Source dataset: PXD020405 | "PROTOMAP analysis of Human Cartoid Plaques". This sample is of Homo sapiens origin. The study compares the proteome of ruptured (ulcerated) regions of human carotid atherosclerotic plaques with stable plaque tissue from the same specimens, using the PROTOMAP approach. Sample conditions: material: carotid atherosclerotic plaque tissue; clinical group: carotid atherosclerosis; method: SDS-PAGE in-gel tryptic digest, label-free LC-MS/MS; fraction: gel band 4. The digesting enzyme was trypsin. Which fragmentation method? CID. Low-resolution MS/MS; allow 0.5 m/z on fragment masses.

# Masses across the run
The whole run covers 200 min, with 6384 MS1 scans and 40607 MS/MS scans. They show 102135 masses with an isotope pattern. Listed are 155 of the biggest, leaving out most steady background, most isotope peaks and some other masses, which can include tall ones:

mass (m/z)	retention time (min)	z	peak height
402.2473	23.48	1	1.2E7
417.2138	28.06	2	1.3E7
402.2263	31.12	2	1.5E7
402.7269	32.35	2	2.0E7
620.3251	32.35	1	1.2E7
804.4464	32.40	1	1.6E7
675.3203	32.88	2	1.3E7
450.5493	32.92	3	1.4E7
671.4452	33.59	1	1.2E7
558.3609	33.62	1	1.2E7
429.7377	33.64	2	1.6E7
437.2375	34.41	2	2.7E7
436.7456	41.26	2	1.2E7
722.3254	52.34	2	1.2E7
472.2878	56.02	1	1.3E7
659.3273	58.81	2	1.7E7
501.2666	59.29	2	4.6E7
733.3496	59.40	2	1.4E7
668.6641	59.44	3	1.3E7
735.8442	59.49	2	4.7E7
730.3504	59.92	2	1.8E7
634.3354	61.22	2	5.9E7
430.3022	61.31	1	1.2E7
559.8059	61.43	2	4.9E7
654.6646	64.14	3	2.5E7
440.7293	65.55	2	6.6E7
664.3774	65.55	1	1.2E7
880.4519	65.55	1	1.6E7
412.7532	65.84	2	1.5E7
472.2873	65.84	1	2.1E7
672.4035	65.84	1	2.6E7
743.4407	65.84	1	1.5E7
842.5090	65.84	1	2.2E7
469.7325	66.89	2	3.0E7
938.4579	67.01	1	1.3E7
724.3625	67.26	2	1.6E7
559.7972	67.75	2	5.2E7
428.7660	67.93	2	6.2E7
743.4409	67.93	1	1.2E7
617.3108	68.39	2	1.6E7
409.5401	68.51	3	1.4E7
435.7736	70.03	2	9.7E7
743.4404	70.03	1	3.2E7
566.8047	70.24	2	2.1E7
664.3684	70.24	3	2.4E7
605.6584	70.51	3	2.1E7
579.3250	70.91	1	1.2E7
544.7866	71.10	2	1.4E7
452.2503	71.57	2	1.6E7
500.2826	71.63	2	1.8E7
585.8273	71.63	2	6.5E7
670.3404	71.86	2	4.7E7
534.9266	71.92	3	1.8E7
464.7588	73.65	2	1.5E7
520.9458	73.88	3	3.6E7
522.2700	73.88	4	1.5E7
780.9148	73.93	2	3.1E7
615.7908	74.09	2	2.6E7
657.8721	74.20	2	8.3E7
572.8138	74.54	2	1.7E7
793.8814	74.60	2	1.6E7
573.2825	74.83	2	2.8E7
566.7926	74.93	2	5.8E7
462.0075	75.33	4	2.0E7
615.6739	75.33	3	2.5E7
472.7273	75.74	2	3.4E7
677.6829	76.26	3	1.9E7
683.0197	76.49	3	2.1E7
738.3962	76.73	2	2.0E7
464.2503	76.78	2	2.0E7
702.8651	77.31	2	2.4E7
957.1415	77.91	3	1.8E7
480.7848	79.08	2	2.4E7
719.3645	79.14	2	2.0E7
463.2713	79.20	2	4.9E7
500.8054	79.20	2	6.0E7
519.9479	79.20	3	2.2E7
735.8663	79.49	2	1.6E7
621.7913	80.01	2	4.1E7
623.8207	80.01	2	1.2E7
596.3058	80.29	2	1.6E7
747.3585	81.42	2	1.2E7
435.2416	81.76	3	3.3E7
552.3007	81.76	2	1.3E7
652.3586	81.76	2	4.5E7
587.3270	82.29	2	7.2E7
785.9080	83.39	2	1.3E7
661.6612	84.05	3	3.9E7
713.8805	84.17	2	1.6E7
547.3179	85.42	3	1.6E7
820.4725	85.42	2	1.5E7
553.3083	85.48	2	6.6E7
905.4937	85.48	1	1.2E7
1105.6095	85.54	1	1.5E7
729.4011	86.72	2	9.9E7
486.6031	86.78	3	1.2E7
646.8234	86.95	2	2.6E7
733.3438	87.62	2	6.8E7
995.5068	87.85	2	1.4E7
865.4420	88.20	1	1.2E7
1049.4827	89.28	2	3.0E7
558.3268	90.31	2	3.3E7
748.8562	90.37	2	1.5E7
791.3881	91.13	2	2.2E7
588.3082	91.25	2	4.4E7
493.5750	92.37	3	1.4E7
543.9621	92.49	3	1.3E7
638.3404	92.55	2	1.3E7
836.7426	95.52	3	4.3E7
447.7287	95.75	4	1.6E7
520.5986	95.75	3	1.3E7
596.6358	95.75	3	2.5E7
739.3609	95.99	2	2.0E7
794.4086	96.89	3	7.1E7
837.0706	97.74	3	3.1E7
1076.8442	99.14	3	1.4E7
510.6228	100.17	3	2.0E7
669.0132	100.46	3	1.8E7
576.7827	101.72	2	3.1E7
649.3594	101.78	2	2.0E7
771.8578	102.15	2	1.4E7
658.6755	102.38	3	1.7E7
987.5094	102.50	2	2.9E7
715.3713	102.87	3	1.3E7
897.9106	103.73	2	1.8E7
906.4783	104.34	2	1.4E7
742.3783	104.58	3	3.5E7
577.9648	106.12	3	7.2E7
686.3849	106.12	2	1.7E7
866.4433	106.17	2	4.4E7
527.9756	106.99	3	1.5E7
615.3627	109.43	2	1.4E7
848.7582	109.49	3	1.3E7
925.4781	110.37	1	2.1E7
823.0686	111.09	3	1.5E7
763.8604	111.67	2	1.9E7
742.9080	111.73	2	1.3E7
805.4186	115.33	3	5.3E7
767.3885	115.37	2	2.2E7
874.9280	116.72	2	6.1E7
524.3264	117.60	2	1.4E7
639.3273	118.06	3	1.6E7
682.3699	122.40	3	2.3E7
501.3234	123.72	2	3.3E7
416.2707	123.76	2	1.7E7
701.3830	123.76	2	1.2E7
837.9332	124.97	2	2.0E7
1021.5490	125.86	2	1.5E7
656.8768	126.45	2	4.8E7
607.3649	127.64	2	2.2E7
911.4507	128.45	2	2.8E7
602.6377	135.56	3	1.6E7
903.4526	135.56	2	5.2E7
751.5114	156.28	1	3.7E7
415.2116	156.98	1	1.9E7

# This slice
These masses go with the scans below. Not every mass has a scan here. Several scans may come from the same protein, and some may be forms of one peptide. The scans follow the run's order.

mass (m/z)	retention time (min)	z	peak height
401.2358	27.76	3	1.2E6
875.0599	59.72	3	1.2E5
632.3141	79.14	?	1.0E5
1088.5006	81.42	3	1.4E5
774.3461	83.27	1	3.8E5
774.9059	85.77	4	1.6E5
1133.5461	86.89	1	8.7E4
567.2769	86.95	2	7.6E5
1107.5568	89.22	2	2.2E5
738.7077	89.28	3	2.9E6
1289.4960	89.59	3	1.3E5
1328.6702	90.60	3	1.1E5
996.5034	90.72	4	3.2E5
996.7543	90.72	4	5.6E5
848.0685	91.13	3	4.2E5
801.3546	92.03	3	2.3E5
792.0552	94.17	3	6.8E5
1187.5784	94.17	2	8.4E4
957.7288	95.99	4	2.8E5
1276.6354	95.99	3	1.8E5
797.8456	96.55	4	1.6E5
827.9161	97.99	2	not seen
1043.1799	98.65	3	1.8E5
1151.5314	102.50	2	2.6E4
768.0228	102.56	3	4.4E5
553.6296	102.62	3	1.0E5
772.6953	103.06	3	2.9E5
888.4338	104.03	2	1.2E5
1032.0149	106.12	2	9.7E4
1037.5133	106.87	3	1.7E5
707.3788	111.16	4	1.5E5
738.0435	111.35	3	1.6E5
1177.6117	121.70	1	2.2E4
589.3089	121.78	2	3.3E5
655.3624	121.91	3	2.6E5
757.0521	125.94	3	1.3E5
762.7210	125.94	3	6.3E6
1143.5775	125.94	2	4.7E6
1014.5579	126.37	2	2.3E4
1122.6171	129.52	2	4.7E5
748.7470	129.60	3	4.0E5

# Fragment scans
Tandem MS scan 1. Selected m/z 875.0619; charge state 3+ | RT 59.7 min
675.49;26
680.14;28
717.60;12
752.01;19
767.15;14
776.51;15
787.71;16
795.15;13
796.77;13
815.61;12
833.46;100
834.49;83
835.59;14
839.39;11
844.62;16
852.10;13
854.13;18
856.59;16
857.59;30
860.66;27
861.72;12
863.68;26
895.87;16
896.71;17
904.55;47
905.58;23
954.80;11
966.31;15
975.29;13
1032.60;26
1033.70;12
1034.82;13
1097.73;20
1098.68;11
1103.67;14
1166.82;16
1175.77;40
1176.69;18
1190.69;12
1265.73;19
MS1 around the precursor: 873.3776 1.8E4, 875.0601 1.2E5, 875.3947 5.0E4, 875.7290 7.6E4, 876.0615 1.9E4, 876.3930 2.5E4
Ion assignments: y8 at 833.46, y9 at 904.55, b23^2+ at 1175.77, y14^2+ at 680.14, b16^2+ at 860.66, y6 at 675.49, y10 at 1032.60, y9 isotope at 905.58, b11 at 1265.73, b14-18^2+ at 752.01, y7 at 776.51, y11 at 1103.67, y15^2+ at 767.15, y20^2+ at 1034.82, b19^2+ at 975.29, b15^2+ at 796.77, b13^2+ at 717.60, y12 at 1190.69, y10 isotope at 1033.70, y19^2+ at 954.80
Peptide matches:
#1 GLKEQC[+57.0215]TGGC[+57.0215]C[+71.0371]PASAQAGTGQTDVR (more likely than not)

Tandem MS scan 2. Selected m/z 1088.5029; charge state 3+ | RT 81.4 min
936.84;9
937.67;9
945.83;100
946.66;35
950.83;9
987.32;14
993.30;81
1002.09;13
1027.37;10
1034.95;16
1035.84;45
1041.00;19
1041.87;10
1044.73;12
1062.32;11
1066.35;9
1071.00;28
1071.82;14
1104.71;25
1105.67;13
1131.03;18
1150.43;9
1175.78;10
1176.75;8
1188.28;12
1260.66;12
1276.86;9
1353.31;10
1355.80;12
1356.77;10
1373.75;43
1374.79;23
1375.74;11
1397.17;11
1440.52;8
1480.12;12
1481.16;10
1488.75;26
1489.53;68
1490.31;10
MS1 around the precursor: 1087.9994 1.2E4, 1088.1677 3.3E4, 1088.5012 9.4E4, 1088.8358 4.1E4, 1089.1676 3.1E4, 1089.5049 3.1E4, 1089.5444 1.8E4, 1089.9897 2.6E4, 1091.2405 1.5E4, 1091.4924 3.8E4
Ion assignments: y18^2+ at 945.83, b21-18^2+ at 1035.84, b14 at 1373.75, y28^2+ at 1488.75, y10 at 1104.71, b14 isotope at 1374.79, y21^2+ at 1131.03, y19^2+ at 1002.09, y10 isotope at 1105.67, b14-18 at 1355.80, b13 at 1260.66, b21^2+ at 1044.73, y22^2+ at 1188.28, b14-18 isotope at 1356.77, y11 at 1175.78, y25^2+ at 1353.31, y20^2+ at 1066.35, y12 at 1276.86, b19^2+ at 950.83, y11 isotope at 1176.75, y27^2+ at 1440.52
Peptide matches:
#1 AAGSPSSSDQDEKLPGQDESTAGTSEQNDILK with an M+1 precursor (more likely than not)
#2 AAGSPSSSDQDEKLPGQ[+0.9840]DESTAGTSEQNDILK (less likely)

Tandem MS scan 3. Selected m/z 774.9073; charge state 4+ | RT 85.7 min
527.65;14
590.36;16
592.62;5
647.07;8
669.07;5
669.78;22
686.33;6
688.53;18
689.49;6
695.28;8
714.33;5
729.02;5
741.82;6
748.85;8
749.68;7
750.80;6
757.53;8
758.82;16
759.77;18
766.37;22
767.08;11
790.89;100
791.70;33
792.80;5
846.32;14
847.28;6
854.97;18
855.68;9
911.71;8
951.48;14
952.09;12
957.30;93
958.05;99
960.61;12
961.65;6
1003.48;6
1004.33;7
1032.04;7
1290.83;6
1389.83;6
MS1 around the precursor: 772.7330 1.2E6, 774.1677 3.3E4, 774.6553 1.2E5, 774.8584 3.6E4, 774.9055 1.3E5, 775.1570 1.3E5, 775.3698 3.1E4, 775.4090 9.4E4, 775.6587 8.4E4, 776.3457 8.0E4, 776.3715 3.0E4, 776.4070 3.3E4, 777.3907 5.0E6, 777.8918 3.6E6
Ion assignments: y15^2+ at 790.89, b19^2+ or y9 at 957.30, b15^2+ or y22-18^3+ at 758.82, y15^3+ at 527.65, y7 at 757.53, y19^2+ at 1003.48, y14^2+ at 741.82
Peptide matches:
#1 VKPPPSPTTEGPSLQPDLAPEEAAGTQRPK with an M+1 precursor (less likely)
#2 VKPPPSPTTEGPSLQPDLAPEEAAGTQ[+0.9840]RPK (less likely)
#3 VKPPPSPTTEGPSLQ[+0.9840]PDLAPEEAAGTQRPK (less likely)

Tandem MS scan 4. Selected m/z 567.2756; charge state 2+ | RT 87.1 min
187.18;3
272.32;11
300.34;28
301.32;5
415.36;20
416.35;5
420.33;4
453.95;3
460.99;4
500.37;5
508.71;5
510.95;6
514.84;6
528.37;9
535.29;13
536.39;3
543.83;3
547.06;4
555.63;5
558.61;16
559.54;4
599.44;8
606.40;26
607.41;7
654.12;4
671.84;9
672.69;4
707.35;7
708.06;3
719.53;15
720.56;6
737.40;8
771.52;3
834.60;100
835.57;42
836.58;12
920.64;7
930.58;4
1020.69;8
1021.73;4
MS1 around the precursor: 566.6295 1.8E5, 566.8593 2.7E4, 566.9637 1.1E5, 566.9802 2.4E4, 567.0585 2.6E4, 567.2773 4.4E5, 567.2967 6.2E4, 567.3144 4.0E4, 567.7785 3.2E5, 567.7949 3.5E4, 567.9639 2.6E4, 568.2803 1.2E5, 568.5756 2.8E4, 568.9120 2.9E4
Ion assignments: y8 at 834.60, y8 isotope at 835.57, b2 at 300.34, y6 at 606.40, b3 at 415.36, prec-18^2+ at 558.61, y7 at 719.53, y5 at 535.29, a2 at 272.32, b4 at 528.37, b5 at 599.44, y9 at 1020.69, y6 isotope at 607.41, y9^2+ at 510.95, y7 isotope at 720.56, b3 isotope at 416.35, a4 at 500.37, y9 isotope at 1021.73, b8 at 930.58, y4 at 420.33, y5 isotope at 536.39, y2-17 at 187.18
Peptide matches:
#1 IWDLADTDGK (almost certain)

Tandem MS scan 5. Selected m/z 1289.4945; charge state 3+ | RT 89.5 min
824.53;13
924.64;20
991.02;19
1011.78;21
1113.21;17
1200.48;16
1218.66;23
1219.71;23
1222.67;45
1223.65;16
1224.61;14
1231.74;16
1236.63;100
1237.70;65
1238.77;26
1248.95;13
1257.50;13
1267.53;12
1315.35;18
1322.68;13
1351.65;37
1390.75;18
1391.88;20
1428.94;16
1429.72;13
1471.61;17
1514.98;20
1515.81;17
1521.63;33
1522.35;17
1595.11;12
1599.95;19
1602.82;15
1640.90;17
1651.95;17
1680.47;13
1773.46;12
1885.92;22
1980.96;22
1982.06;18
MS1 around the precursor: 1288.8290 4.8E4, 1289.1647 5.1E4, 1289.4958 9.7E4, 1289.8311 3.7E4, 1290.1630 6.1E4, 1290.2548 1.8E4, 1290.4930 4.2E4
Ion assignments: y27^2+ at 1521.63, b11 at 1218.66, b18 at 1980.96, b18^2+ at 991.02, b18 isotope at 1982.06, b23^2+ at 1315.35, b13 at 1390.75, b20^2+ at 1113.21, b28^2+ at 1602.82, b22-18^2+ or b22-17^2+ at 1248.95, b22^2+ or b12-18 at 1257.50, b7 at 824.53
Peptide matches:
#1 DC[+57.0215]DGGYRPSPLGDSC[+57.0215]EDVDEC[+57.0215]EDP[+15.9949]QSSC[+57.0215]LGGEC[+57.0215]K (less likely)
#2 DC[+57.0215]DGGYRPSP[+15.9949]LGDSC[+57.0215]EDVDEC[+57.0215]EDPQSSC[+57.0215]LGGEC[+57.0215]K (less likely)
#3 DC[+57.0215]DGGYRP[+15.9949]SPLGDSC[+57.0215]EDVDEC[+57.0215]EDPQSSC[+57.0215]LGGEC[+57.0215]K (less likely)

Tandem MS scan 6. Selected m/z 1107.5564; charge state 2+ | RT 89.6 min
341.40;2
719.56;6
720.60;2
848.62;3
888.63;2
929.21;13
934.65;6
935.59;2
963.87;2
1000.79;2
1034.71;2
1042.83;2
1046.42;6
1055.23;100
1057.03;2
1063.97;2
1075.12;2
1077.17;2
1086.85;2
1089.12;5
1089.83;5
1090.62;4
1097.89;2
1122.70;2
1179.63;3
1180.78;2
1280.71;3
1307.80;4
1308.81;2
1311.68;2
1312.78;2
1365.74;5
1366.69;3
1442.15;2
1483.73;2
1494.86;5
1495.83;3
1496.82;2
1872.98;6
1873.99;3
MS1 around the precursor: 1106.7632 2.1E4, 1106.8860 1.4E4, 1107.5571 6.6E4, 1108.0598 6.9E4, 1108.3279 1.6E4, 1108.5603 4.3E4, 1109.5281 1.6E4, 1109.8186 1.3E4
Ion assignments: b17 at 1872.98, y7 at 719.56, b12 at 1365.74, b13 at 1494.86, y12 at 1307.80, y8 at 848.62, b17 isotope at 1873.99, b12 isotope at 1366.69, y11 at 1179.63, b13 isotope at 1495.83, y3 at 341.40, y11 isotope at 1180.78, y12 isotope at 1308.81, y7 isotope at 720.60
Peptide matches:
#1 NVFEETSVKSEDEPPALPPK with an M+1 precursor (highly likely)

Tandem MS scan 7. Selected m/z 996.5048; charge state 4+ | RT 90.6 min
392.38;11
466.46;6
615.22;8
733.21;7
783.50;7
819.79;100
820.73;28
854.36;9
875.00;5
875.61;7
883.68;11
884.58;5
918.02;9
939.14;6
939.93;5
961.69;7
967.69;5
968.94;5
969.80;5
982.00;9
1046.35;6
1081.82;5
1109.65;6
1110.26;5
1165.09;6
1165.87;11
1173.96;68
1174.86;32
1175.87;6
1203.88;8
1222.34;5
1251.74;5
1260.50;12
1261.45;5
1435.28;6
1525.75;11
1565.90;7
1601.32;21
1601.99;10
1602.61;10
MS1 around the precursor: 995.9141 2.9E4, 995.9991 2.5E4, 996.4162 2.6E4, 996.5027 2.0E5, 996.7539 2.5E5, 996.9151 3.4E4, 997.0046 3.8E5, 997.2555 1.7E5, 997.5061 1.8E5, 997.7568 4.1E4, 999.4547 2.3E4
Ion assignments: y15^2+ at 819.79, b19^2+ at 1173.96, b27^2+ at 1601.32, y22^2+ at 1260.50, y7^2+ at 392.38, y16^2+ at 883.68, b16^2+ at 982.00, y8 or b7 at 854.36, y21^2+ at 1203.88, y5 at 615.22, y7 at 783.50, b12^2+ at 733.21, b18^2+ at 1109.65, y28^3+ at 1081.82, b8 at 967.69, b20^2+ at 1222.34
Peptide matches:
#1 RAQQEQLLLQKQLQQQQQQPPSQLC[+57.0215]TAPASSHER (highly likely)

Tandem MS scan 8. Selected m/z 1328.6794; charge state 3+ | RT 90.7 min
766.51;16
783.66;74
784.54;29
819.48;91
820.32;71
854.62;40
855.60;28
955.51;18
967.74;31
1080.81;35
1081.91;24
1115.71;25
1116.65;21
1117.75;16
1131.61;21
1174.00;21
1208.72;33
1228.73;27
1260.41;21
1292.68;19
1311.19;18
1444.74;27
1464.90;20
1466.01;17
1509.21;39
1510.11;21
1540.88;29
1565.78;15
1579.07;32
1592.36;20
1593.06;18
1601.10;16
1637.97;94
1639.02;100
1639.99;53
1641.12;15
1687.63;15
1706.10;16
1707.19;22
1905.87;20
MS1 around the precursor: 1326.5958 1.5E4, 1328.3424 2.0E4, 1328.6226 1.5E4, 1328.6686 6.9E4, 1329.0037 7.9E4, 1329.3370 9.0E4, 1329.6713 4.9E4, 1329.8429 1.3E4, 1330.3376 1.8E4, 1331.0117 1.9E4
Ion assignments: y15 isotope at 1639.02, y15 at 1637.97, y15^2+ at 819.48, y7 at 783.66, y8 or b7 at 854.62, y26^2+ at 1509.21, b9 at 1080.81, b10 at 1208.72, b8 at 967.74, y7 isotope at 784.54, y14 at 1540.88, y11 at 1228.73, y10 at 1115.71, b9 isotope at 1081.91, b14 isotope at 1707.19, y10 isotope at 1116.65, b12 at 1464.90, b33^2+ or y33-18^2+ at 1905.87, y9 at 955.51, b12 isotope at 1466.01, b14 at 1706.10, y7-17 at 766.51, y27^2+ or b26^2+ at 1565.78
Peptide matches:
#1 RAQQEQLLLQKQLQQQQQQ[+0.9840]PPSQLC[+57.0215]TAPASSHER (less likely)
#2 RAQQEQLLLQKQLQQQQ[+0.9840]QQPPSQLC[+57.0215]TAPASSHER (less likely)
#3 RAQQEQLLLQKQLQQQ[+0.9840]QQQPPSQLC[+57.0215]TAPASSHER (less likely)
#4 RAQQEQLLLQKQLQQ[+0.9840]QQQQPPSQLC[+57.0215]TAPASSHER (less likely)

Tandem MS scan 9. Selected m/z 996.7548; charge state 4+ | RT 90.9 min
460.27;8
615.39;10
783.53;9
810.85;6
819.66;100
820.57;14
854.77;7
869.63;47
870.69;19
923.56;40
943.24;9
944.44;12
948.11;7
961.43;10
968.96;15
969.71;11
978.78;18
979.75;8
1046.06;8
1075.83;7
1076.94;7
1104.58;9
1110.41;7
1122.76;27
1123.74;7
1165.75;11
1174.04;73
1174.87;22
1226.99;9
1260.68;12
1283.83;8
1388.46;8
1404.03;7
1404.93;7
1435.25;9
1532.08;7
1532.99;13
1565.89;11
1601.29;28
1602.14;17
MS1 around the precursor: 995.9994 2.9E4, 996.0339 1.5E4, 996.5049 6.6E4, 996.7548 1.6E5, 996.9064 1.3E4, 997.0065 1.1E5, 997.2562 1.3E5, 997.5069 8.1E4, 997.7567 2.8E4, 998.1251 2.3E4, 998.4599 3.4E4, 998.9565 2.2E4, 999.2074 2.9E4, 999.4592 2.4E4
Ion assignments: y15^2+ at 819.66, b19^2+ at 1174.04, b27^2+ at 1601.29, y5 at 615.39, y7 at 783.53, b24^2+ at 1435.25, b17^2+ at 1046.06, y24^2+ at 1388.46, b18^2+ at 1110.41
Peptide matches:
#1 RAQ[+0.9840]QEQLLLQKQLQQQQQQPPSQLC[+57.0215]TAPASSHER (less likely)
#2 RAQQEQLLLQKQLQQQQ[+0.9840]QQPPSQLC[+57.0215]TAPASSHER (less likely)
#3 RAQQ[+0.9840]EQLLLQKQLQQQQQQPPSQLC[+57.0215]TAPASSHER (less likely)
#4 RAQQEQLLLQKQLQQQ[+0.9840]QQQPPSQLC[+57.0215]TAPASSHER (less likely)

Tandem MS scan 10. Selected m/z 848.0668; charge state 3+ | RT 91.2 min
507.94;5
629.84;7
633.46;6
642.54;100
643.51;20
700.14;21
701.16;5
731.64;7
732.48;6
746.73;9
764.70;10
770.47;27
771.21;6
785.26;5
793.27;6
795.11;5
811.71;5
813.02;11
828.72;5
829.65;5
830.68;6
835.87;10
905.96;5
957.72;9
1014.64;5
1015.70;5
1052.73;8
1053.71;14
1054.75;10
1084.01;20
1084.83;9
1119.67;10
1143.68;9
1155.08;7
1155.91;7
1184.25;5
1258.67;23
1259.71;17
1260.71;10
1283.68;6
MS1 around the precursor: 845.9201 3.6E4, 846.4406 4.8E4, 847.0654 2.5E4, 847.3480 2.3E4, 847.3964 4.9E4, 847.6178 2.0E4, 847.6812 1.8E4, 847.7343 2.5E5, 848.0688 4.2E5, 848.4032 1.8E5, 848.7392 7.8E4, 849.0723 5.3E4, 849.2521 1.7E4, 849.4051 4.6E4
Ion assignments: none
Peptide matches: no reliable match

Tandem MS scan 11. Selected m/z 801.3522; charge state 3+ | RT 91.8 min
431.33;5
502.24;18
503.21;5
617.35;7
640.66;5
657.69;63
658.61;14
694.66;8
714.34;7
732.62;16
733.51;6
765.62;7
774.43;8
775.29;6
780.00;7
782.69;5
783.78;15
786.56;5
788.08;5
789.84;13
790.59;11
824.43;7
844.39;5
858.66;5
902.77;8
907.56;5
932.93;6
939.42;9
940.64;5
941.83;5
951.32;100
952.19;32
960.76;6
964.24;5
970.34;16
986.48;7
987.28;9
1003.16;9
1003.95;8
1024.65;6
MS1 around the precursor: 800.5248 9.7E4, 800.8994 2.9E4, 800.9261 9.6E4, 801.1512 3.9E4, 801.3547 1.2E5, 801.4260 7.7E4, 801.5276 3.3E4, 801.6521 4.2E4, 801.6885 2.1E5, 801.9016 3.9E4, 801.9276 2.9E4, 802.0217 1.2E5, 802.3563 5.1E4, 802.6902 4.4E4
Ion assignments: y17^2+ at 951.32, b5 at 502.24, y13^2+ at 732.62, y14^2+ at 789.84, b9 at 939.42, y16^2+ at 902.77, y5 at 617.35, y18^2+ at 986.48, b8 at 824.43, b5 isotope at 503.21, b4 at 431.33
Peptide matches:
#1 MLADAPPQDPSC[+57.0215]C[+71.0371]SGALYYGSK (less likely)

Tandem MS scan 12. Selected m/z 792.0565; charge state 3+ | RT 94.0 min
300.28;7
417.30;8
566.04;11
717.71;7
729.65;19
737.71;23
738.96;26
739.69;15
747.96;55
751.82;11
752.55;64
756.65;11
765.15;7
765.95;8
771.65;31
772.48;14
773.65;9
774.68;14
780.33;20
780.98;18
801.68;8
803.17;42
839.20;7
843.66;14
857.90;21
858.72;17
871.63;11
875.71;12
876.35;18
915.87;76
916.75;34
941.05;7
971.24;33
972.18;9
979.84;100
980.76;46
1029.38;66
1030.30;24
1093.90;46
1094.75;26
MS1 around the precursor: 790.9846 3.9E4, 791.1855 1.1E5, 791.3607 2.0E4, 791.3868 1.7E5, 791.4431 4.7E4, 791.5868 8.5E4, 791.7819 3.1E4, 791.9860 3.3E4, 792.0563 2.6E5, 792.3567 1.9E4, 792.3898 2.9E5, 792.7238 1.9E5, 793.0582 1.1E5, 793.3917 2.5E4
Ion assignments: y16^2+ at 979.84, y15^2+ at 915.87, y17^2+ at 1029.38, y18^2+ at 1093.90, y12^2+ at 737.71, y14^2+ at 857.90, y18^3+ at 729.65, y9^2+ at 566.04, b4 at 417.30, y13^2+ at 801.68, b3-18 at 300.28, b13^2+ at 765.15
Peptide matches:
#1 TSEVQDLQDEVQRENTNLQK (almost certain)

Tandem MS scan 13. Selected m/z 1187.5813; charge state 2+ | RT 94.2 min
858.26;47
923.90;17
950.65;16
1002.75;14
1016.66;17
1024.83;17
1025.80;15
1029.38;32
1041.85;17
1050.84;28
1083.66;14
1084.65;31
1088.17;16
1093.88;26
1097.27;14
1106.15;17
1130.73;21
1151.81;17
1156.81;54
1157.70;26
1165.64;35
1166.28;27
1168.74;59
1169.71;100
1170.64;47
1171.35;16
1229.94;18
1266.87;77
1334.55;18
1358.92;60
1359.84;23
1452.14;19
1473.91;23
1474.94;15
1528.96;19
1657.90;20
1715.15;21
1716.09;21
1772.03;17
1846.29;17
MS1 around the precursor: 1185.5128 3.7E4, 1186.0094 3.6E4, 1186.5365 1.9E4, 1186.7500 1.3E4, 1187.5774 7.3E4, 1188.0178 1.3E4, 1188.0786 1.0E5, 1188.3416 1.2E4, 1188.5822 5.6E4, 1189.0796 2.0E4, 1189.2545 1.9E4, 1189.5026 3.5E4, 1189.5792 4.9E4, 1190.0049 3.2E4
Same neutral mass as scan 12, at another charge and at about the same time. Shared peaks include scan 12's y14^2+, y17^2+ and y18^2+.
Ion assignments: y11 at 1358.92, y14^2+ at 858.26, y17^2+ at 1029.38, b18^2+ at 1050.84, y18^2+ at 1093.88, y11 isotope at 1359.84, y12 at 1473.91, y14 isotope at 1716.09, y9 at 1130.73, y14 at 1715.15, b14 at 1657.90, b13 at 1528.96, y10 at 1229.94, b15 at 1772.03, b9 at 1016.66, y12 isotope at 1474.94, y8 at 1002.75
Peptide matches:
#1 TSEVQDLQDEVQRENTNLQK (almost certain)

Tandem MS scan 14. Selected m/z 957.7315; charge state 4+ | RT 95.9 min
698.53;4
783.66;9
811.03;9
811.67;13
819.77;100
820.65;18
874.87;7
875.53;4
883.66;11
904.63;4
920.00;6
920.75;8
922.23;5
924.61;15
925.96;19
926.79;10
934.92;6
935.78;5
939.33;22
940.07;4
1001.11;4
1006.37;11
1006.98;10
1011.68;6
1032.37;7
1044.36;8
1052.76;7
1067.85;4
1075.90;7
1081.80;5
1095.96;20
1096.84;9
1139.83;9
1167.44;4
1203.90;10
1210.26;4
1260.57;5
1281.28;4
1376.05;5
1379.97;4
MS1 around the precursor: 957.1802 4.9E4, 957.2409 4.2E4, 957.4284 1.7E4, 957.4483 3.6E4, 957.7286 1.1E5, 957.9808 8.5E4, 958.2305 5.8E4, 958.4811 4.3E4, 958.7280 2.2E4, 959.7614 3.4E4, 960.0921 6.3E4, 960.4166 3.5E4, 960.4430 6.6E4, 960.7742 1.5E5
Ion assignments: y15^2+ at 819.77, b8 at 924.61, b7 at 811.67, y16^2+ or y23^3+ at 883.66, y26^3+ at 1006.98, y7 at 783.66, b17^2+ at 1032.37, b9 at 1052.76, y18^2+ at 1011.68, b6 at 698.53
Peptide matches:
#1 AQQEQLLLQKQLQQQ[+0.9840]QQQPPSQLC[+57.0215]TAPASSHER (less likely)
#2 AQQEQLLLQKQLQQQQQ[+0.9840]QPPSQLC[+57.0215]TAPASSHER (less likely)
#3 AQQEQLLLQKQLQQQQ[+0.9840]QQPPSQLC[+57.0215]TAPASSHER (less likely)
#4 AQQEQLLLQKQLQQQQQQPPSQ[+0.9840]LC[+57.0215]TAPASSHER (less likely)

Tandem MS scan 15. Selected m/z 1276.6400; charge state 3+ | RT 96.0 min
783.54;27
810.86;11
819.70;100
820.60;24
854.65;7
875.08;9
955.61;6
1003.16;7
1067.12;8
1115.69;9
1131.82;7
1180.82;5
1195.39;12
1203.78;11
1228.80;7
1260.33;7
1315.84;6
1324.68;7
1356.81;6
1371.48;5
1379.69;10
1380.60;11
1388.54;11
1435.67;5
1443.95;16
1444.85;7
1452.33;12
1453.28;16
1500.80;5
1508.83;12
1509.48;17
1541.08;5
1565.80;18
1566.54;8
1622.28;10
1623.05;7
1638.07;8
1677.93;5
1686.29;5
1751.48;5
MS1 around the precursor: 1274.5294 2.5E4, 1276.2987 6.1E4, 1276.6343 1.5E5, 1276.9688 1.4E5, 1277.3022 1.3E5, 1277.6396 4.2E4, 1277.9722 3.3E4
Ion assignments: y15^2+ at 819.70, y7 at 783.54, y27^2+ at 1565.80, y26^2+ at 1509.48, y13 or y25-18^2+ at 1443.95, y21-18^2+ at 1195.39, y28^2+ at 1622.28, y10 at 1115.69, y16-18^2+ at 875.08, y15 at 1638.07, y11 at 1228.80, y8 at 854.65, y18-18^2+ at 1003.16, y23^2+ at 1324.68, y9 at 955.61, y23-18^2+ at 1315.84, y12 at 1356.81, b10 at 1180.82
Peptide matches:
#1 AQQEQLLLQKQLQQQQQQ[+0.9840]PPSQLC[+57.0215]TAPASSHER (less likely)
#2 AQQEQLLLQKQLQQQQ[+0.9840]QQPPSQLC[+57.0215]TAPASSHER (less likely)
#3 AQQEQLLLQKQLQQQ[+0.9840]QQQPPSQLC[+57.0215]TAPASSHER (less likely)
#4 AQQEQLLLQKQLQQQQQ[+0.9840]QPPSQLC[+57.0215]TAPASSHER (less likely)

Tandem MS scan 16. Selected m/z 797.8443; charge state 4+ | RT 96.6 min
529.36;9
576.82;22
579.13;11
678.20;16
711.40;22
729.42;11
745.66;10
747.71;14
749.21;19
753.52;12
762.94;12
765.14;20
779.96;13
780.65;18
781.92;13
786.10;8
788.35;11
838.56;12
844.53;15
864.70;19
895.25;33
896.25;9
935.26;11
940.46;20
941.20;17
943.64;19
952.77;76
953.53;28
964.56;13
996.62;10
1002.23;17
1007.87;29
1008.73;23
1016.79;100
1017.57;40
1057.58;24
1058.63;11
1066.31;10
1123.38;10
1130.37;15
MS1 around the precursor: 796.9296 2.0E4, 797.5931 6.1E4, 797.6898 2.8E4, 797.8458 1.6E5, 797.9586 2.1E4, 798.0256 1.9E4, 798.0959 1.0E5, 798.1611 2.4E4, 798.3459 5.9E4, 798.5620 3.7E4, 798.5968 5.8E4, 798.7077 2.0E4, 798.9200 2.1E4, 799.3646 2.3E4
Ion assignments: y18^2+ at 1016.79, y17^2+ at 952.77, y16^2+ at 895.25, b10 at 1057.58, b7-18 or y19^3+ at 711.40, b9 at 943.64, b8 at 844.53, y14^2+ at 779.96, y7 at 838.56, b10 isotope at 1058.63, b7 at 729.42, y20^2+ at 1123.38, y19^2+ at 1066.31, b5 at 529.36
Peptide matches:
#1 ALLAC[+57.0215]EADVNVQDDDGSTALMC[+57.0215]AC[+57.0215]EHGHK with an M+1 precursor (less likely)
#2 ALLAC[+57.0215]EADVNVQ[+0.9840]DDDGSTALMC[+57.0215]AC[+57.0215]EHGHK (less likely)
#3 ALLAC[+57.0215]EADVN[+0.9840]VQDDDGSTALMC[+57.0215]AC[+57.0215]EHGHK (less likely)

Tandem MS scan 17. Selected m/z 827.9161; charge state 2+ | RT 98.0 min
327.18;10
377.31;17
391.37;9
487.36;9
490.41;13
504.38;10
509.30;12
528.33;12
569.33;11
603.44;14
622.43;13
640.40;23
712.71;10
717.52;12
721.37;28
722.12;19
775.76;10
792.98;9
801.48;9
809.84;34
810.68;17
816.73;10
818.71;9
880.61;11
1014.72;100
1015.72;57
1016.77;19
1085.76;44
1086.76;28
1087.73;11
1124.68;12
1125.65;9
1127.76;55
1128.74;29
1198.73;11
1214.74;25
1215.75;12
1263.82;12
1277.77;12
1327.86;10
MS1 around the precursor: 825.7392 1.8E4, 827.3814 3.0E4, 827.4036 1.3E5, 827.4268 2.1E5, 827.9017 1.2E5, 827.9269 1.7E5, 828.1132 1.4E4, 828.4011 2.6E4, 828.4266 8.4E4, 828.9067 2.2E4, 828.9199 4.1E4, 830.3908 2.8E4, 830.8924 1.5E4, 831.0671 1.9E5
Ion assignments: b7 at 640.40, y5 at 603.44, b7-18 at 622.43, y11 at 1215.75, y11-17 at 1198.73, b6 at 569.33, y4 at 504.38, b4 at 327.18, y4-17 at 487.36, y3 at 391.37
Peptide matches:
#1 GPGDLEAPSN[+0.9840]LVISER (about even)

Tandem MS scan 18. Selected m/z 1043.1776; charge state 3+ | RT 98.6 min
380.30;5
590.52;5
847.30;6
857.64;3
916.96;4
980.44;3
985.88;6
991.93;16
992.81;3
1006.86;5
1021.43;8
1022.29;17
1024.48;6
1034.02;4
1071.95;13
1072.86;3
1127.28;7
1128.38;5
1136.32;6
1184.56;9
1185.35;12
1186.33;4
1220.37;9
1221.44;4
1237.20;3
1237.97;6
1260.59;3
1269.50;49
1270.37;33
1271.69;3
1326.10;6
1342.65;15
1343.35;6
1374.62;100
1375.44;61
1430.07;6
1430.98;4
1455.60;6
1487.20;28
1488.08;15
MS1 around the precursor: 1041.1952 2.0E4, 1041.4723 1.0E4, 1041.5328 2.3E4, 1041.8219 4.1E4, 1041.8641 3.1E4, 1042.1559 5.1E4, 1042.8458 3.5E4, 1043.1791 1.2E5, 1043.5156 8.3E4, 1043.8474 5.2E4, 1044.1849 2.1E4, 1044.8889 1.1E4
Ion assignments: y25^2+ or b26^2+ at 1374.62, y23^2+ at 1269.50, y27^2+ at 1487.20, y27^3+ at 991.93, y19^2+ at 1071.95, y21^2+ at 1185.35, y20^2+ at 1136.32, y28^3+ at 1024.48, y24^2+ at 1326.10, b4 at 380.30, b6 at 590.52, y25^3+ at 916.96, b9 at 857.64, y23-18^2+ at 1260.59
Peptide matches:
#1 GPPQPLPAVQPSGPIN[+0.9840]M[+15.9949]EETRPEGSYFSK (less likely)

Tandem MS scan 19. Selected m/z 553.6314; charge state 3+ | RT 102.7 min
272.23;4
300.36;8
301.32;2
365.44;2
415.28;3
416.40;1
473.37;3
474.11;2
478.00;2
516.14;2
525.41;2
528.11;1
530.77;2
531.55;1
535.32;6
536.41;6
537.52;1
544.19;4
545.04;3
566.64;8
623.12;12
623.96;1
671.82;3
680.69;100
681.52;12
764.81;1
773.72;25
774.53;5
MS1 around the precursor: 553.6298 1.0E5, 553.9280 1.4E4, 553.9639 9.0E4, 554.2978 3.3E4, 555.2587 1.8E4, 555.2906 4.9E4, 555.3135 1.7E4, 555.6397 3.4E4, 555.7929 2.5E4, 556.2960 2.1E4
Ion assignments: y13^2+ at 680.69, y14^2+ at 773.72, y12^2+ at 623.12, a2 at 272.23, y5 at 544.19, y9^2+ at 473.37, b3 at 415.28, y10^2+ at 530.77, y14^3+ at 516.14, b3 isotope at 416.40
Peptide matches:
#1 IWDLADTDGKGILNK (almost certain)

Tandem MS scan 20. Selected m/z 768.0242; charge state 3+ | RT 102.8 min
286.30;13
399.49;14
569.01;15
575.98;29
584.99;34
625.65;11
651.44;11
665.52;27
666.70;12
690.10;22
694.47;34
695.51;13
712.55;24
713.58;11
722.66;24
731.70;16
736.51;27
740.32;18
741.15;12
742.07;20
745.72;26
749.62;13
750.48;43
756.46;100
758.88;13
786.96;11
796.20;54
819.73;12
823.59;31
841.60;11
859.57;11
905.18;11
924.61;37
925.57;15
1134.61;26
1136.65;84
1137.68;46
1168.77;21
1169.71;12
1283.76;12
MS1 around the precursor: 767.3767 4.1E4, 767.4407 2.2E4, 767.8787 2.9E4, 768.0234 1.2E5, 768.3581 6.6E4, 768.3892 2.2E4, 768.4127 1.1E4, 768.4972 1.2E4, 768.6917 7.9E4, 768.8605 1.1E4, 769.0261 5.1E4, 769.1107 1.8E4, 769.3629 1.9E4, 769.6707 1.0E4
Ion assignments: y14^2+ at 796.20, y9 at 924.61, b6-18 at 694.47, y11^2+ at 584.99, y8 at 823.59, y11-18^2+ at 575.98, y7 at 736.51, y6 at 665.52, b9 at 1134.61, y13^2+ at 722.66, b6 at 712.55, b11^2+ at 690.10, y11 at 1168.77, b12^2+ at 740.32, b12-18^2+ at 731.70, y9 isotope at 925.57, y6 isotope at 666.70, y11 isotope at 1169.71, b14^2+ at 819.73, y12 at 1283.76, b7 at 859.57, b6 isotope at 713.58, b7-18 at 841.60, y14-18^2+ at 786.96
Peptide matches:
#1 EKDPEIFC[+57.0215]DPFTSATTTTNK (highly likely)

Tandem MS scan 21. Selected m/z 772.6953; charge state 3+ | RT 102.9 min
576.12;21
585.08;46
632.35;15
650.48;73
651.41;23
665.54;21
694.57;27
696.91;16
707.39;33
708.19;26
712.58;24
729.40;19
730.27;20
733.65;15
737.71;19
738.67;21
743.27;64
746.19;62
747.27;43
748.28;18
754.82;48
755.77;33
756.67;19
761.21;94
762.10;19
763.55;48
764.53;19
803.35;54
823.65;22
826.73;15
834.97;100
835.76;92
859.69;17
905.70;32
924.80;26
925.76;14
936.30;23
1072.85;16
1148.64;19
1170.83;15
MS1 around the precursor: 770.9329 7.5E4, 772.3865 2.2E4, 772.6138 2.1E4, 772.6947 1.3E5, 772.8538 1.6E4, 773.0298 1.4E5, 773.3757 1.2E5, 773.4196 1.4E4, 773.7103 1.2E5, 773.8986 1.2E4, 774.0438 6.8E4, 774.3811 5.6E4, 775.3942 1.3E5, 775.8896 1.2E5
Ion assignments: y14^2+ at 803.35, y11^2+ at 585.08, b6-18 at 694.57, b6 at 712.58, y8 at 823.65, y6 at 665.54, b12-18^2+ at 738.67, b9 at 1148.64, y13^2+ at 729.40, b7 or y15^2+ at 859.69, b11^2+ at 696.91, b14^2+ at 826.73
Peptide matches:
#1 EKDPEIFC[+71.0371]DPFTSATTTTNK (about even)

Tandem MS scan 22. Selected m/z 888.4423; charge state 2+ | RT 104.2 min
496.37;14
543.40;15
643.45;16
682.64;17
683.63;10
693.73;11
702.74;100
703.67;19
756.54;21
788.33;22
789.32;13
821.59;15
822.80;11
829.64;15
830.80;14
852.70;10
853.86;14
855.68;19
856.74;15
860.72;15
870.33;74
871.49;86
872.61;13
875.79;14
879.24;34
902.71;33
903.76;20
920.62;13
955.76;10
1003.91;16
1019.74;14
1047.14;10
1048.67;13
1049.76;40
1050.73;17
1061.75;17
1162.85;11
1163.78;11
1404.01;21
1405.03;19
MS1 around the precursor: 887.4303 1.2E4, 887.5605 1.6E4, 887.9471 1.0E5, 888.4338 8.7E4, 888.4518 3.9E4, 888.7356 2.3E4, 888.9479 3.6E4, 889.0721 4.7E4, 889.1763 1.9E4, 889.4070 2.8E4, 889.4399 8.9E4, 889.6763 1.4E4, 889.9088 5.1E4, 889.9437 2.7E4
Ion assignments: y13^2+ at 702.74, y9 at 1049.76, prec-18^2+ at 879.24, y8 at 902.71, y13 at 1404.01, y8 isotope at 903.76, y13 isotope at 1405.03, y6 at 682.64, y9 isotope at 1050.73, y4 at 496.37, y10 at 1162.85
Peptide matches:
#1 EAGN[+0.9840]PGSLFGYSVALHR (more likely than not)

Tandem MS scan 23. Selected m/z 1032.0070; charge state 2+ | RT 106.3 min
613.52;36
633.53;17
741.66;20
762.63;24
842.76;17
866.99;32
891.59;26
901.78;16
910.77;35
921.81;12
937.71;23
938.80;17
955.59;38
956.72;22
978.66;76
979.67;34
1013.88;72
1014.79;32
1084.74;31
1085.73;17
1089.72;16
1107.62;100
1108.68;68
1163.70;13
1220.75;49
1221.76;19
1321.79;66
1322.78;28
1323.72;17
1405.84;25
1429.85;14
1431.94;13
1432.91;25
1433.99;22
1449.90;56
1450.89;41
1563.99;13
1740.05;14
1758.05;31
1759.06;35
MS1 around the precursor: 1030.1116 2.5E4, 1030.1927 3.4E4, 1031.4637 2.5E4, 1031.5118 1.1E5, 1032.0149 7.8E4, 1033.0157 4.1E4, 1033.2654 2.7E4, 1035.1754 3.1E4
Ion assignments: y10 at 1107.62, y9 at 978.66, y10 isotope at 1108.68, y12 at 1321.79, y13 at 1449.90, y11 at 1220.75, y13 isotope at 1450.89, b8 at 955.59, b5 at 613.52, y16^2+ at 910.77, b15 isotope at 1759.06, y9 isotope at 979.67, b15 at 1758.05, b9 at 1084.74, y12 isotope at 1322.78, y8 at 891.59, y13-17 at 1432.91, y7 at 762.63, b8-18 at 937.71, y13-17 isotope at 1433.99, b8 isotope at 956.72, b6 at 741.66, y11 isotope at 1221.76, b9 isotope at 1085.73, y6 at 633.53, b7 at 842.76, b8-18 isotope at 938.80, y16-18^2+ at 901.78, y10-18 at 1089.72, b12 at 1429.85, b15-18 at 1740.05, y13-18 at 1431.94
Peptide matches:
#1 LEQEIQTLESEESQISAK with an M+1 precursor (highly likely)

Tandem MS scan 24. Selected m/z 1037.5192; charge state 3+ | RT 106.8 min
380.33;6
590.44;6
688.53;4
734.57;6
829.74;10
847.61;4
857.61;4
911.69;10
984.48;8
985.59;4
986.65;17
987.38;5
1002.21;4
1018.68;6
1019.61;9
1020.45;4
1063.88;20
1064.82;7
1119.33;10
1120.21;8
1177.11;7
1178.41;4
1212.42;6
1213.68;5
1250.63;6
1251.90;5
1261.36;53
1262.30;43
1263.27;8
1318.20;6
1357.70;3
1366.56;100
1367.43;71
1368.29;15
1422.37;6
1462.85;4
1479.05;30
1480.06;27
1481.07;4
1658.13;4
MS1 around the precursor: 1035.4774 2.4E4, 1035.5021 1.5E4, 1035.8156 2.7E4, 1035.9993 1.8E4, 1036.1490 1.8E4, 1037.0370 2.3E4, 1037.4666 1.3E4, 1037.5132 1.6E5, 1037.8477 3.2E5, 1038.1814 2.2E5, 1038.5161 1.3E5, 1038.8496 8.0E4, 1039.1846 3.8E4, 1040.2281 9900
Ion assignments: y25^2+ at 1366.56, y23^2+ at 1261.36, y27^2+ at 1479.05, y19^2+ at 1063.88, y27^3+ at 986.65, y14-17^2+ or a9 at 829.74, y20-17^2+ at 1119.33, y21^2+ at 1177.11, y28^3+ at 1018.68, b4 at 380.33, b6 at 590.44, b9 at 857.61, y6 at 688.53
Peptide matches:
#1 GPPQPLPAVQPSGPINMEETRPEGSYFSK (highly likely)

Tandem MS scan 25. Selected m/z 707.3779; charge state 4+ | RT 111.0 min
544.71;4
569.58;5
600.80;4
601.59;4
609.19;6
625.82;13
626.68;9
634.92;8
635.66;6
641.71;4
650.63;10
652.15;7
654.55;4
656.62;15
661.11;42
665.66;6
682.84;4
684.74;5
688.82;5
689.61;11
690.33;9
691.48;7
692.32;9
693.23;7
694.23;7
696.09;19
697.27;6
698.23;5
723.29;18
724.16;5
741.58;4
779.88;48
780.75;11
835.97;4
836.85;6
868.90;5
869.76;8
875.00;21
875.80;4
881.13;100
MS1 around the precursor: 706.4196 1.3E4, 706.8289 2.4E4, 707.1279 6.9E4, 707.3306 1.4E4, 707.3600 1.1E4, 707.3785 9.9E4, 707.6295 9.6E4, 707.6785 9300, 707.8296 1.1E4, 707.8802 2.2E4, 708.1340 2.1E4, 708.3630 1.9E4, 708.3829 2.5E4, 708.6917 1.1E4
Ion assignments: y13^2+ at 779.88, y18^3+ at 696.09, y12^2+ or b7-18 at 723.29, b12-18^2+ at 625.82, b16^2+ at 869.76
Peptide matches:
#1 SVPKEISPDTTLLDLQNNDISELRK with an M+1 precursor (about even)
#2 SVPKEISPDTTLLDLQ[+0.9840]NNDISELRK (less likely)
#3 SVPKEISPDTTLLDLQNN[+0.9840]DISELRK (less likely)
#4 SVPKEISPDTTLLDLQN[+0.9840]NDISELRK (less likely)

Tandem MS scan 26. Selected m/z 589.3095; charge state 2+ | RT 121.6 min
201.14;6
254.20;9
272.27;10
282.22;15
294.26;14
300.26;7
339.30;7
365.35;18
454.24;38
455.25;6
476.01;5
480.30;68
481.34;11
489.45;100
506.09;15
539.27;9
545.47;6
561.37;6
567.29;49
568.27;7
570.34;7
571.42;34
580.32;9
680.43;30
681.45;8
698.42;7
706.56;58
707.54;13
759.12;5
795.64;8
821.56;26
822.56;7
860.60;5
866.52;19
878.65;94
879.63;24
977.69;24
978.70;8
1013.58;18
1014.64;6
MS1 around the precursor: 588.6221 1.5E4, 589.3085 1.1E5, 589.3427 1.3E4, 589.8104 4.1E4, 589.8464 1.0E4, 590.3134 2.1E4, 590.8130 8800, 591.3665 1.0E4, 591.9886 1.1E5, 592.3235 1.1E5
Ion assignments: y9^2+ at 489.45, y8 at 878.65, y4 at 480.30, y6 at 706.56, b5-18 at 454.24, b7-18 at 680.43, y7 at 821.56, y9 at 977.69, y8 isotope at 879.63, b9-18 at 866.52, y3 at 365.35, b10-18 at 1013.58, b3-18 at 282.22, y2 at 294.26, y6 isotope at 707.54, y4 isotope at 481.34, a3 at 272.27, prec-18^2+ at 580.32, y9 isotope at 978.70, b8-18 at 795.64, b7-18 isotope at 681.45, y7 isotope at 822.56, b3 at 300.26, b7 at 698.42, b4-18 at 339.30, b5-18 isotope at 455.25, b2 at 201.14, y8-18 at 860.60
Peptide matches:
#1 EAVGDLLDAFK (almost certain)

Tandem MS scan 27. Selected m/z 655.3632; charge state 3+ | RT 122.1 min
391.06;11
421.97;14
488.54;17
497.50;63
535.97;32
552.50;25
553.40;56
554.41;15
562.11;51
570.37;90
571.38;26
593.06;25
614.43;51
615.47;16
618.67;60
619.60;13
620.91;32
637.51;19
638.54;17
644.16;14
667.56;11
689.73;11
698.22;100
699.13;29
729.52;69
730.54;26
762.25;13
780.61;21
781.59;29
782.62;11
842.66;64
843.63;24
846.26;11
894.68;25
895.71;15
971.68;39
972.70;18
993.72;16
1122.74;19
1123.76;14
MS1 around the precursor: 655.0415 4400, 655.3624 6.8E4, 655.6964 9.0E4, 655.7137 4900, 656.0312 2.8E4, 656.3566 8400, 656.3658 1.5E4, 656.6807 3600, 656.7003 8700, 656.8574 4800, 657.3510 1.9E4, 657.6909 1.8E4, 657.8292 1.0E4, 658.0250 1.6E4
Ion assignments: b8^2+ at 497.50, y8 at 971.68, b13^2+ at 781.59, y14^3+ at 593.06, y8 isotope at 972.70, b8 at 993.72
Peptide matches:
#1 TSSRIR[+14.0157]FMLQDVLDLR (less likely)
#2 TSSR[+14.0157]IRFMLQDVLDLR (less likely)

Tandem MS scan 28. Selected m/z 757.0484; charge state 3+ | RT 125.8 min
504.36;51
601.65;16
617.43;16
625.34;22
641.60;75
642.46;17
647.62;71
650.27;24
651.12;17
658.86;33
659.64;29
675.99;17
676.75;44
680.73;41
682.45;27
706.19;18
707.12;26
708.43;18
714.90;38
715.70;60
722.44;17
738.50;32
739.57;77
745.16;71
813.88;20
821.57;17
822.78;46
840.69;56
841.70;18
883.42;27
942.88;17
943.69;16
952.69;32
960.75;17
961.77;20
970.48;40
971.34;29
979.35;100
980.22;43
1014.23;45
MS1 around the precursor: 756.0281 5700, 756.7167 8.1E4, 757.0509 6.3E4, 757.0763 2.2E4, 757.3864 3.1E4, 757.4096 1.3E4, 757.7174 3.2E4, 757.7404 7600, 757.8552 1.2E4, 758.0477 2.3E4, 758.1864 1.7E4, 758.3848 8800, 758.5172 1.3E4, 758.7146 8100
Ion assignments: none
Peptide matches: unassigned

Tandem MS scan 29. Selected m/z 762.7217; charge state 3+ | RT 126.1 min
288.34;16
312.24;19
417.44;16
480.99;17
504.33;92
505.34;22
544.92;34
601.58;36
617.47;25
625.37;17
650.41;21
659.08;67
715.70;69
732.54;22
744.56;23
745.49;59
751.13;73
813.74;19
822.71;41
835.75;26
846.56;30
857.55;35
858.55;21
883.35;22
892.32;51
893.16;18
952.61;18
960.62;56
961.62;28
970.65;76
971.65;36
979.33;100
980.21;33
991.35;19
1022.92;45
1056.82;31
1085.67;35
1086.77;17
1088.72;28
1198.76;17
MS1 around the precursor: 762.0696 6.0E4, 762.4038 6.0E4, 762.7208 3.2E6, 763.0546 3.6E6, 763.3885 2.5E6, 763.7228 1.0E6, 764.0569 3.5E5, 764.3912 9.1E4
Ion assignments: y17^2+ at 979.33, y4 at 504.33, b9 at 970.65, y12^2+ at 715.70, y11^2+ at 659.08, y8 at 960.62, b16^2+ at 892.32, y18^2+ at 1022.92, y14^2+ at 822.71, b9 isotope at 971.65, y10^2+ at 601.58, b10 at 1085.67, b8 at 857.55, y9^2+ at 544.92, b19^2+ at 1056.82, y7 at 846.56, y8 isotope at 961.62, y9 at 1088.72, b15^2+ at 835.75, y5 at 617.47, b7 at 744.56, y4 isotope at 505.34, y6 at 732.54, b16-18^2+ at 883.35, b8 isotope at 858.55, b18-18^2+ at 991.35, b3-18 at 312.24, y14-18^2+ at 813.74, b9-18 at 952.61, y8^2+ at 480.99, b6-18 at 625.37, b10 isotope at 1086.77, b11 at 1198.76, y3 at 417.44, y2 at 288.34
Peptide matches:
#1 EISPDTTLLDLQNNDISELR (almost certain)

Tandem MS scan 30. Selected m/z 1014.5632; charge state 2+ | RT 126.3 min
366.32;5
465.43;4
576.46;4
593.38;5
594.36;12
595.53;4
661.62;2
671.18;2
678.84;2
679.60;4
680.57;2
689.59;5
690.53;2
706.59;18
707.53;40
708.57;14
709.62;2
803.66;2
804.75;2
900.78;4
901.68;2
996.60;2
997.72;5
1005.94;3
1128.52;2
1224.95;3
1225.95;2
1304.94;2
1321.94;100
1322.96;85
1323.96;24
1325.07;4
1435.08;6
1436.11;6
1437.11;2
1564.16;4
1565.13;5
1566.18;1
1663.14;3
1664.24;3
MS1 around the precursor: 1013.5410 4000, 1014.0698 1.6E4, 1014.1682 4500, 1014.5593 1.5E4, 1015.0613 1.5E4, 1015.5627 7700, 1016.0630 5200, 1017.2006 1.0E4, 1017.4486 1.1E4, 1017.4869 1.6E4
Ion assignments: y12 at 1321.94, y12 isotope at 1322.96, b6 at 707.53, b6 isotope at 708.57, b5 at 594.36, y13 isotope at 1436.11, y13 at 1435.08, b9-18 at 997.72, b6-18 at 689.59, y14 isotope at 1565.13, b3 at 366.32, b5 isotope at 595.53, y8 at 900.78, y14 at 1564.16, a6 at 679.60, b5-18 at 576.46, b4 at 465.43, y15 at 1663.14, prec-18^2+ at 1005.94, y15 isotope at 1664.24, y11 at 1224.95, y9-17 at 996.60, y7 at 803.66
Peptide matches:
#1 N[+0.9840]HLVEIPPNLPSSLVELR (highly likely)

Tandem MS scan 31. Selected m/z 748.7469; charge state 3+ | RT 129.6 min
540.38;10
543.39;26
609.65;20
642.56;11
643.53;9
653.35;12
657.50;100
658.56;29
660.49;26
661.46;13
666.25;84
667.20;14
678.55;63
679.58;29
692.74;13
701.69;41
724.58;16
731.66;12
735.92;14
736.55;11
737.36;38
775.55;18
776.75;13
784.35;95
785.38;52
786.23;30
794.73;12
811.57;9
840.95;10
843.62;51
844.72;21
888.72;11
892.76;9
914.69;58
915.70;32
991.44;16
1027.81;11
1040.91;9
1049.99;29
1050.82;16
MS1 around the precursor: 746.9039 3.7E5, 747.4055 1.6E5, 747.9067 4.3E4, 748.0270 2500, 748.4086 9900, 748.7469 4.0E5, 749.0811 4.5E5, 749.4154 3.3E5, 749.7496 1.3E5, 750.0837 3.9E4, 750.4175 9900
Ion assignments: y6 at 657.50, y15^2+ at 784.35, b12^2+ at 666.25, b6 at 678.55, y9 at 914.69, y8 at 843.62, b13^2+ at 701.69, y9 isotope at 915.70, b6 isotope at 679.58, y6 isotope at 658.56, b6-18 at 660.49, y5 at 543.39, y8 isotope at 844.72, b11^2+ at 609.65, b7 at 775.55, b15^2+ at 794.73, y10 at 1027.81, b8 at 888.72, y16^2+ at 840.95
Peptide matches:
#1 QSTFTLPLSNQLASVNPSLVK (highly likely)

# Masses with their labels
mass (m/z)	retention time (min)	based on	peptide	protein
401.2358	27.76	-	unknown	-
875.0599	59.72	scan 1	GLKEQC[+57.0215]TGGC[+57.0215]C[+71.0371]PASAQAGTGQTDVR (uncertain)	TNXB, if the peptide is right
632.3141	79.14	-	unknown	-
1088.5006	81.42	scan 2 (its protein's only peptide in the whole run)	AAGSPSSSDQDEKLPGQDESTAGTSEQNDILK with an M+1 precursor (uncertain)	PRRC2C (rests on one peptide)
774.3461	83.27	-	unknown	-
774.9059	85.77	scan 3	VKPPPSPTTEGPSLQPDLAPEEAAGTQRPK with an M+1 precursor (only a guess)	PALM2AKAP2, if the peptide is right
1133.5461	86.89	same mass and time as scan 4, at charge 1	IWDLADTDGK	EPS15
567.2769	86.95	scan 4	IWDLADTDGK	EPS15
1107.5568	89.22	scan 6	NVFEETSVKSEDEPPALPPK with an M+1 precursor	EPS15
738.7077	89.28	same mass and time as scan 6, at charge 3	NVFEETSVKSEDEPPALPPK with an M+1 precursor	EPS15
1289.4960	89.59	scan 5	DC[+57.0215]DGGYRPSPLGDSC[+57.0215]EDVDEC[+57.0215]EDP[+15.9949]QSSC[+57.0215]LGGEC[+57.0215]K (only a guess)	LTBP2, if the peptide is right
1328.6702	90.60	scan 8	RAQQEQLLLQKQLQQQQQQ[+0.9840]PPSQLC[+57.0215]TAPASSHER (only a guess)	PALM2AKAP2, if the peptide is right
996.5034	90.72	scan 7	RAQQEQLLLQKQLQQQQQQPPSQLC[+57.0215]TAPASSHER	PALM2AKAP2
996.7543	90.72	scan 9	RAQ[+0.9840]QEQLLLQKQLQQQQQQPPSQLC[+57.0215]TAPASSHER (only a guess)	PALM2AKAP2, if the peptide is right
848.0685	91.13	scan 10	unknown	-
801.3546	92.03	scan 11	MLADAPPQDPSC[+57.0215]C[+71.0371]SGALYYGSK (only a guess)	ITIH2, if the peptide is right
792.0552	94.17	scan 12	TSEVQDLQDEVQRENTNLQK	EPS15
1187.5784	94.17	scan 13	TSEVQDLQDEVQRENTNLQK	EPS15
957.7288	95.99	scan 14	AQQEQLLLQKQLQQQ[+0.9840]QQQPPSQLC[+57.0215]TAPASSHER (only a guess)	PALM2AKAP2, if the peptide is right
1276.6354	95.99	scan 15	AQQEQLLLQKQLQQQQQQ[+0.9840]PPSQLC[+57.0215]TAPASSHER (only a guess)	PALM2AKAP2, if the peptide is right
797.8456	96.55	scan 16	ALLAC[+57.0215]EADVNVQDDDGSTALMC[+57.0215]AC[+57.0215]EHGHK with an M+1 precursor (only a guess)	KANK2, if the peptide is right
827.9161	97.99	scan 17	GPGDLEAPSN[+0.9840]LVISER (only a guess)	COL12A1, if the peptide is right
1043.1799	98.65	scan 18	GPPQPLPAVQPSGPIN[+0.9840]M[+15.9949]EETRPEGSYFSK (only a guess)	PALM2AKAP2, if the peptide is right
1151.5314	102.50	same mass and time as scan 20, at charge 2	EKDPEIFC[+57.0215]DPFTSATTTTNK	EPS15
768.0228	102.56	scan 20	EKDPEIFC[+57.0215]DPFTSATTTTNK	EPS15
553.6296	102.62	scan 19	IWDLADTDGKGILNK	EPS15
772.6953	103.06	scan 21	EKDPEIFC[+71.0371]DPFTSATTTTNK (only a guess)	EPS15, if the peptide is right
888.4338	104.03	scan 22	EAGN[+0.9840]PGSLFGYSVALHR (uncertain)	ITGA3, if the peptide is right
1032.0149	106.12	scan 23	LEQEIQTLESEESQISAK with an M+1 precursor	PALM2AKAP2
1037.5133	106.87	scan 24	GPPQPLPAVQPSGPINMEETRPEGSYFSK	PALM2AKAP2
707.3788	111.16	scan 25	SVPKEISPDTTLLDLQNNDISELRK with an M+1 precursor (modification uncertain)	BGN
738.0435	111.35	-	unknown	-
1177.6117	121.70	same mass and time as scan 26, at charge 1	EAVGDLLDAFK	EIF4G1
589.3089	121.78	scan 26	EAVGDLLDAFK	EIF4G1
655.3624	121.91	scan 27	TSSRIR[+14.0157]FMLQDVLDLR (only a guess)	EIF4G1 (or a close relative), if the peptide is right
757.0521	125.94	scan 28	unknown	-
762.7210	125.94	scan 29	EISPDTTLLDLQNNDISELR	BGN
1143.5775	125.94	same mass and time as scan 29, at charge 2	EISPDTTLLDLQNNDISELR	BGN
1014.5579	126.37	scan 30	N[+0.9840]HLVEIPPNLPSSLVELR	BGN
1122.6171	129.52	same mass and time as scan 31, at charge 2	QSTFTLPLSNQLASVNPSLVK	LTBP2
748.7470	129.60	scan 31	QSTFTLPLSNQLASVNPSLVK	LTBP2

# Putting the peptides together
- Scans 4, 6, 12, 13, 19 and 20: 5 peptides of Epidermal growth factor receptor substrate 15 (EPS15, P42566). These scans cover residues 56-70, 367-386, 755-774 and 817-836 of its 896 residues. Scan 21 may belong here too.
- Scans 7, 23 and 24: 3 peptides of PALM2-AKAP2 fusion protein (PALM2AKAP2, Q9Y2D5). These scans cover residues 87-104, 503-536 and 886-914 of its 1103 residues. Scans 3, 8, 9, 14, 15 and 18 may belong here too.
- Scans 25, 29 and 30: 3 peptides of Biglycan (BGN, P21810). These scans cover residues 83-107 and 148-165 of its 368 residues.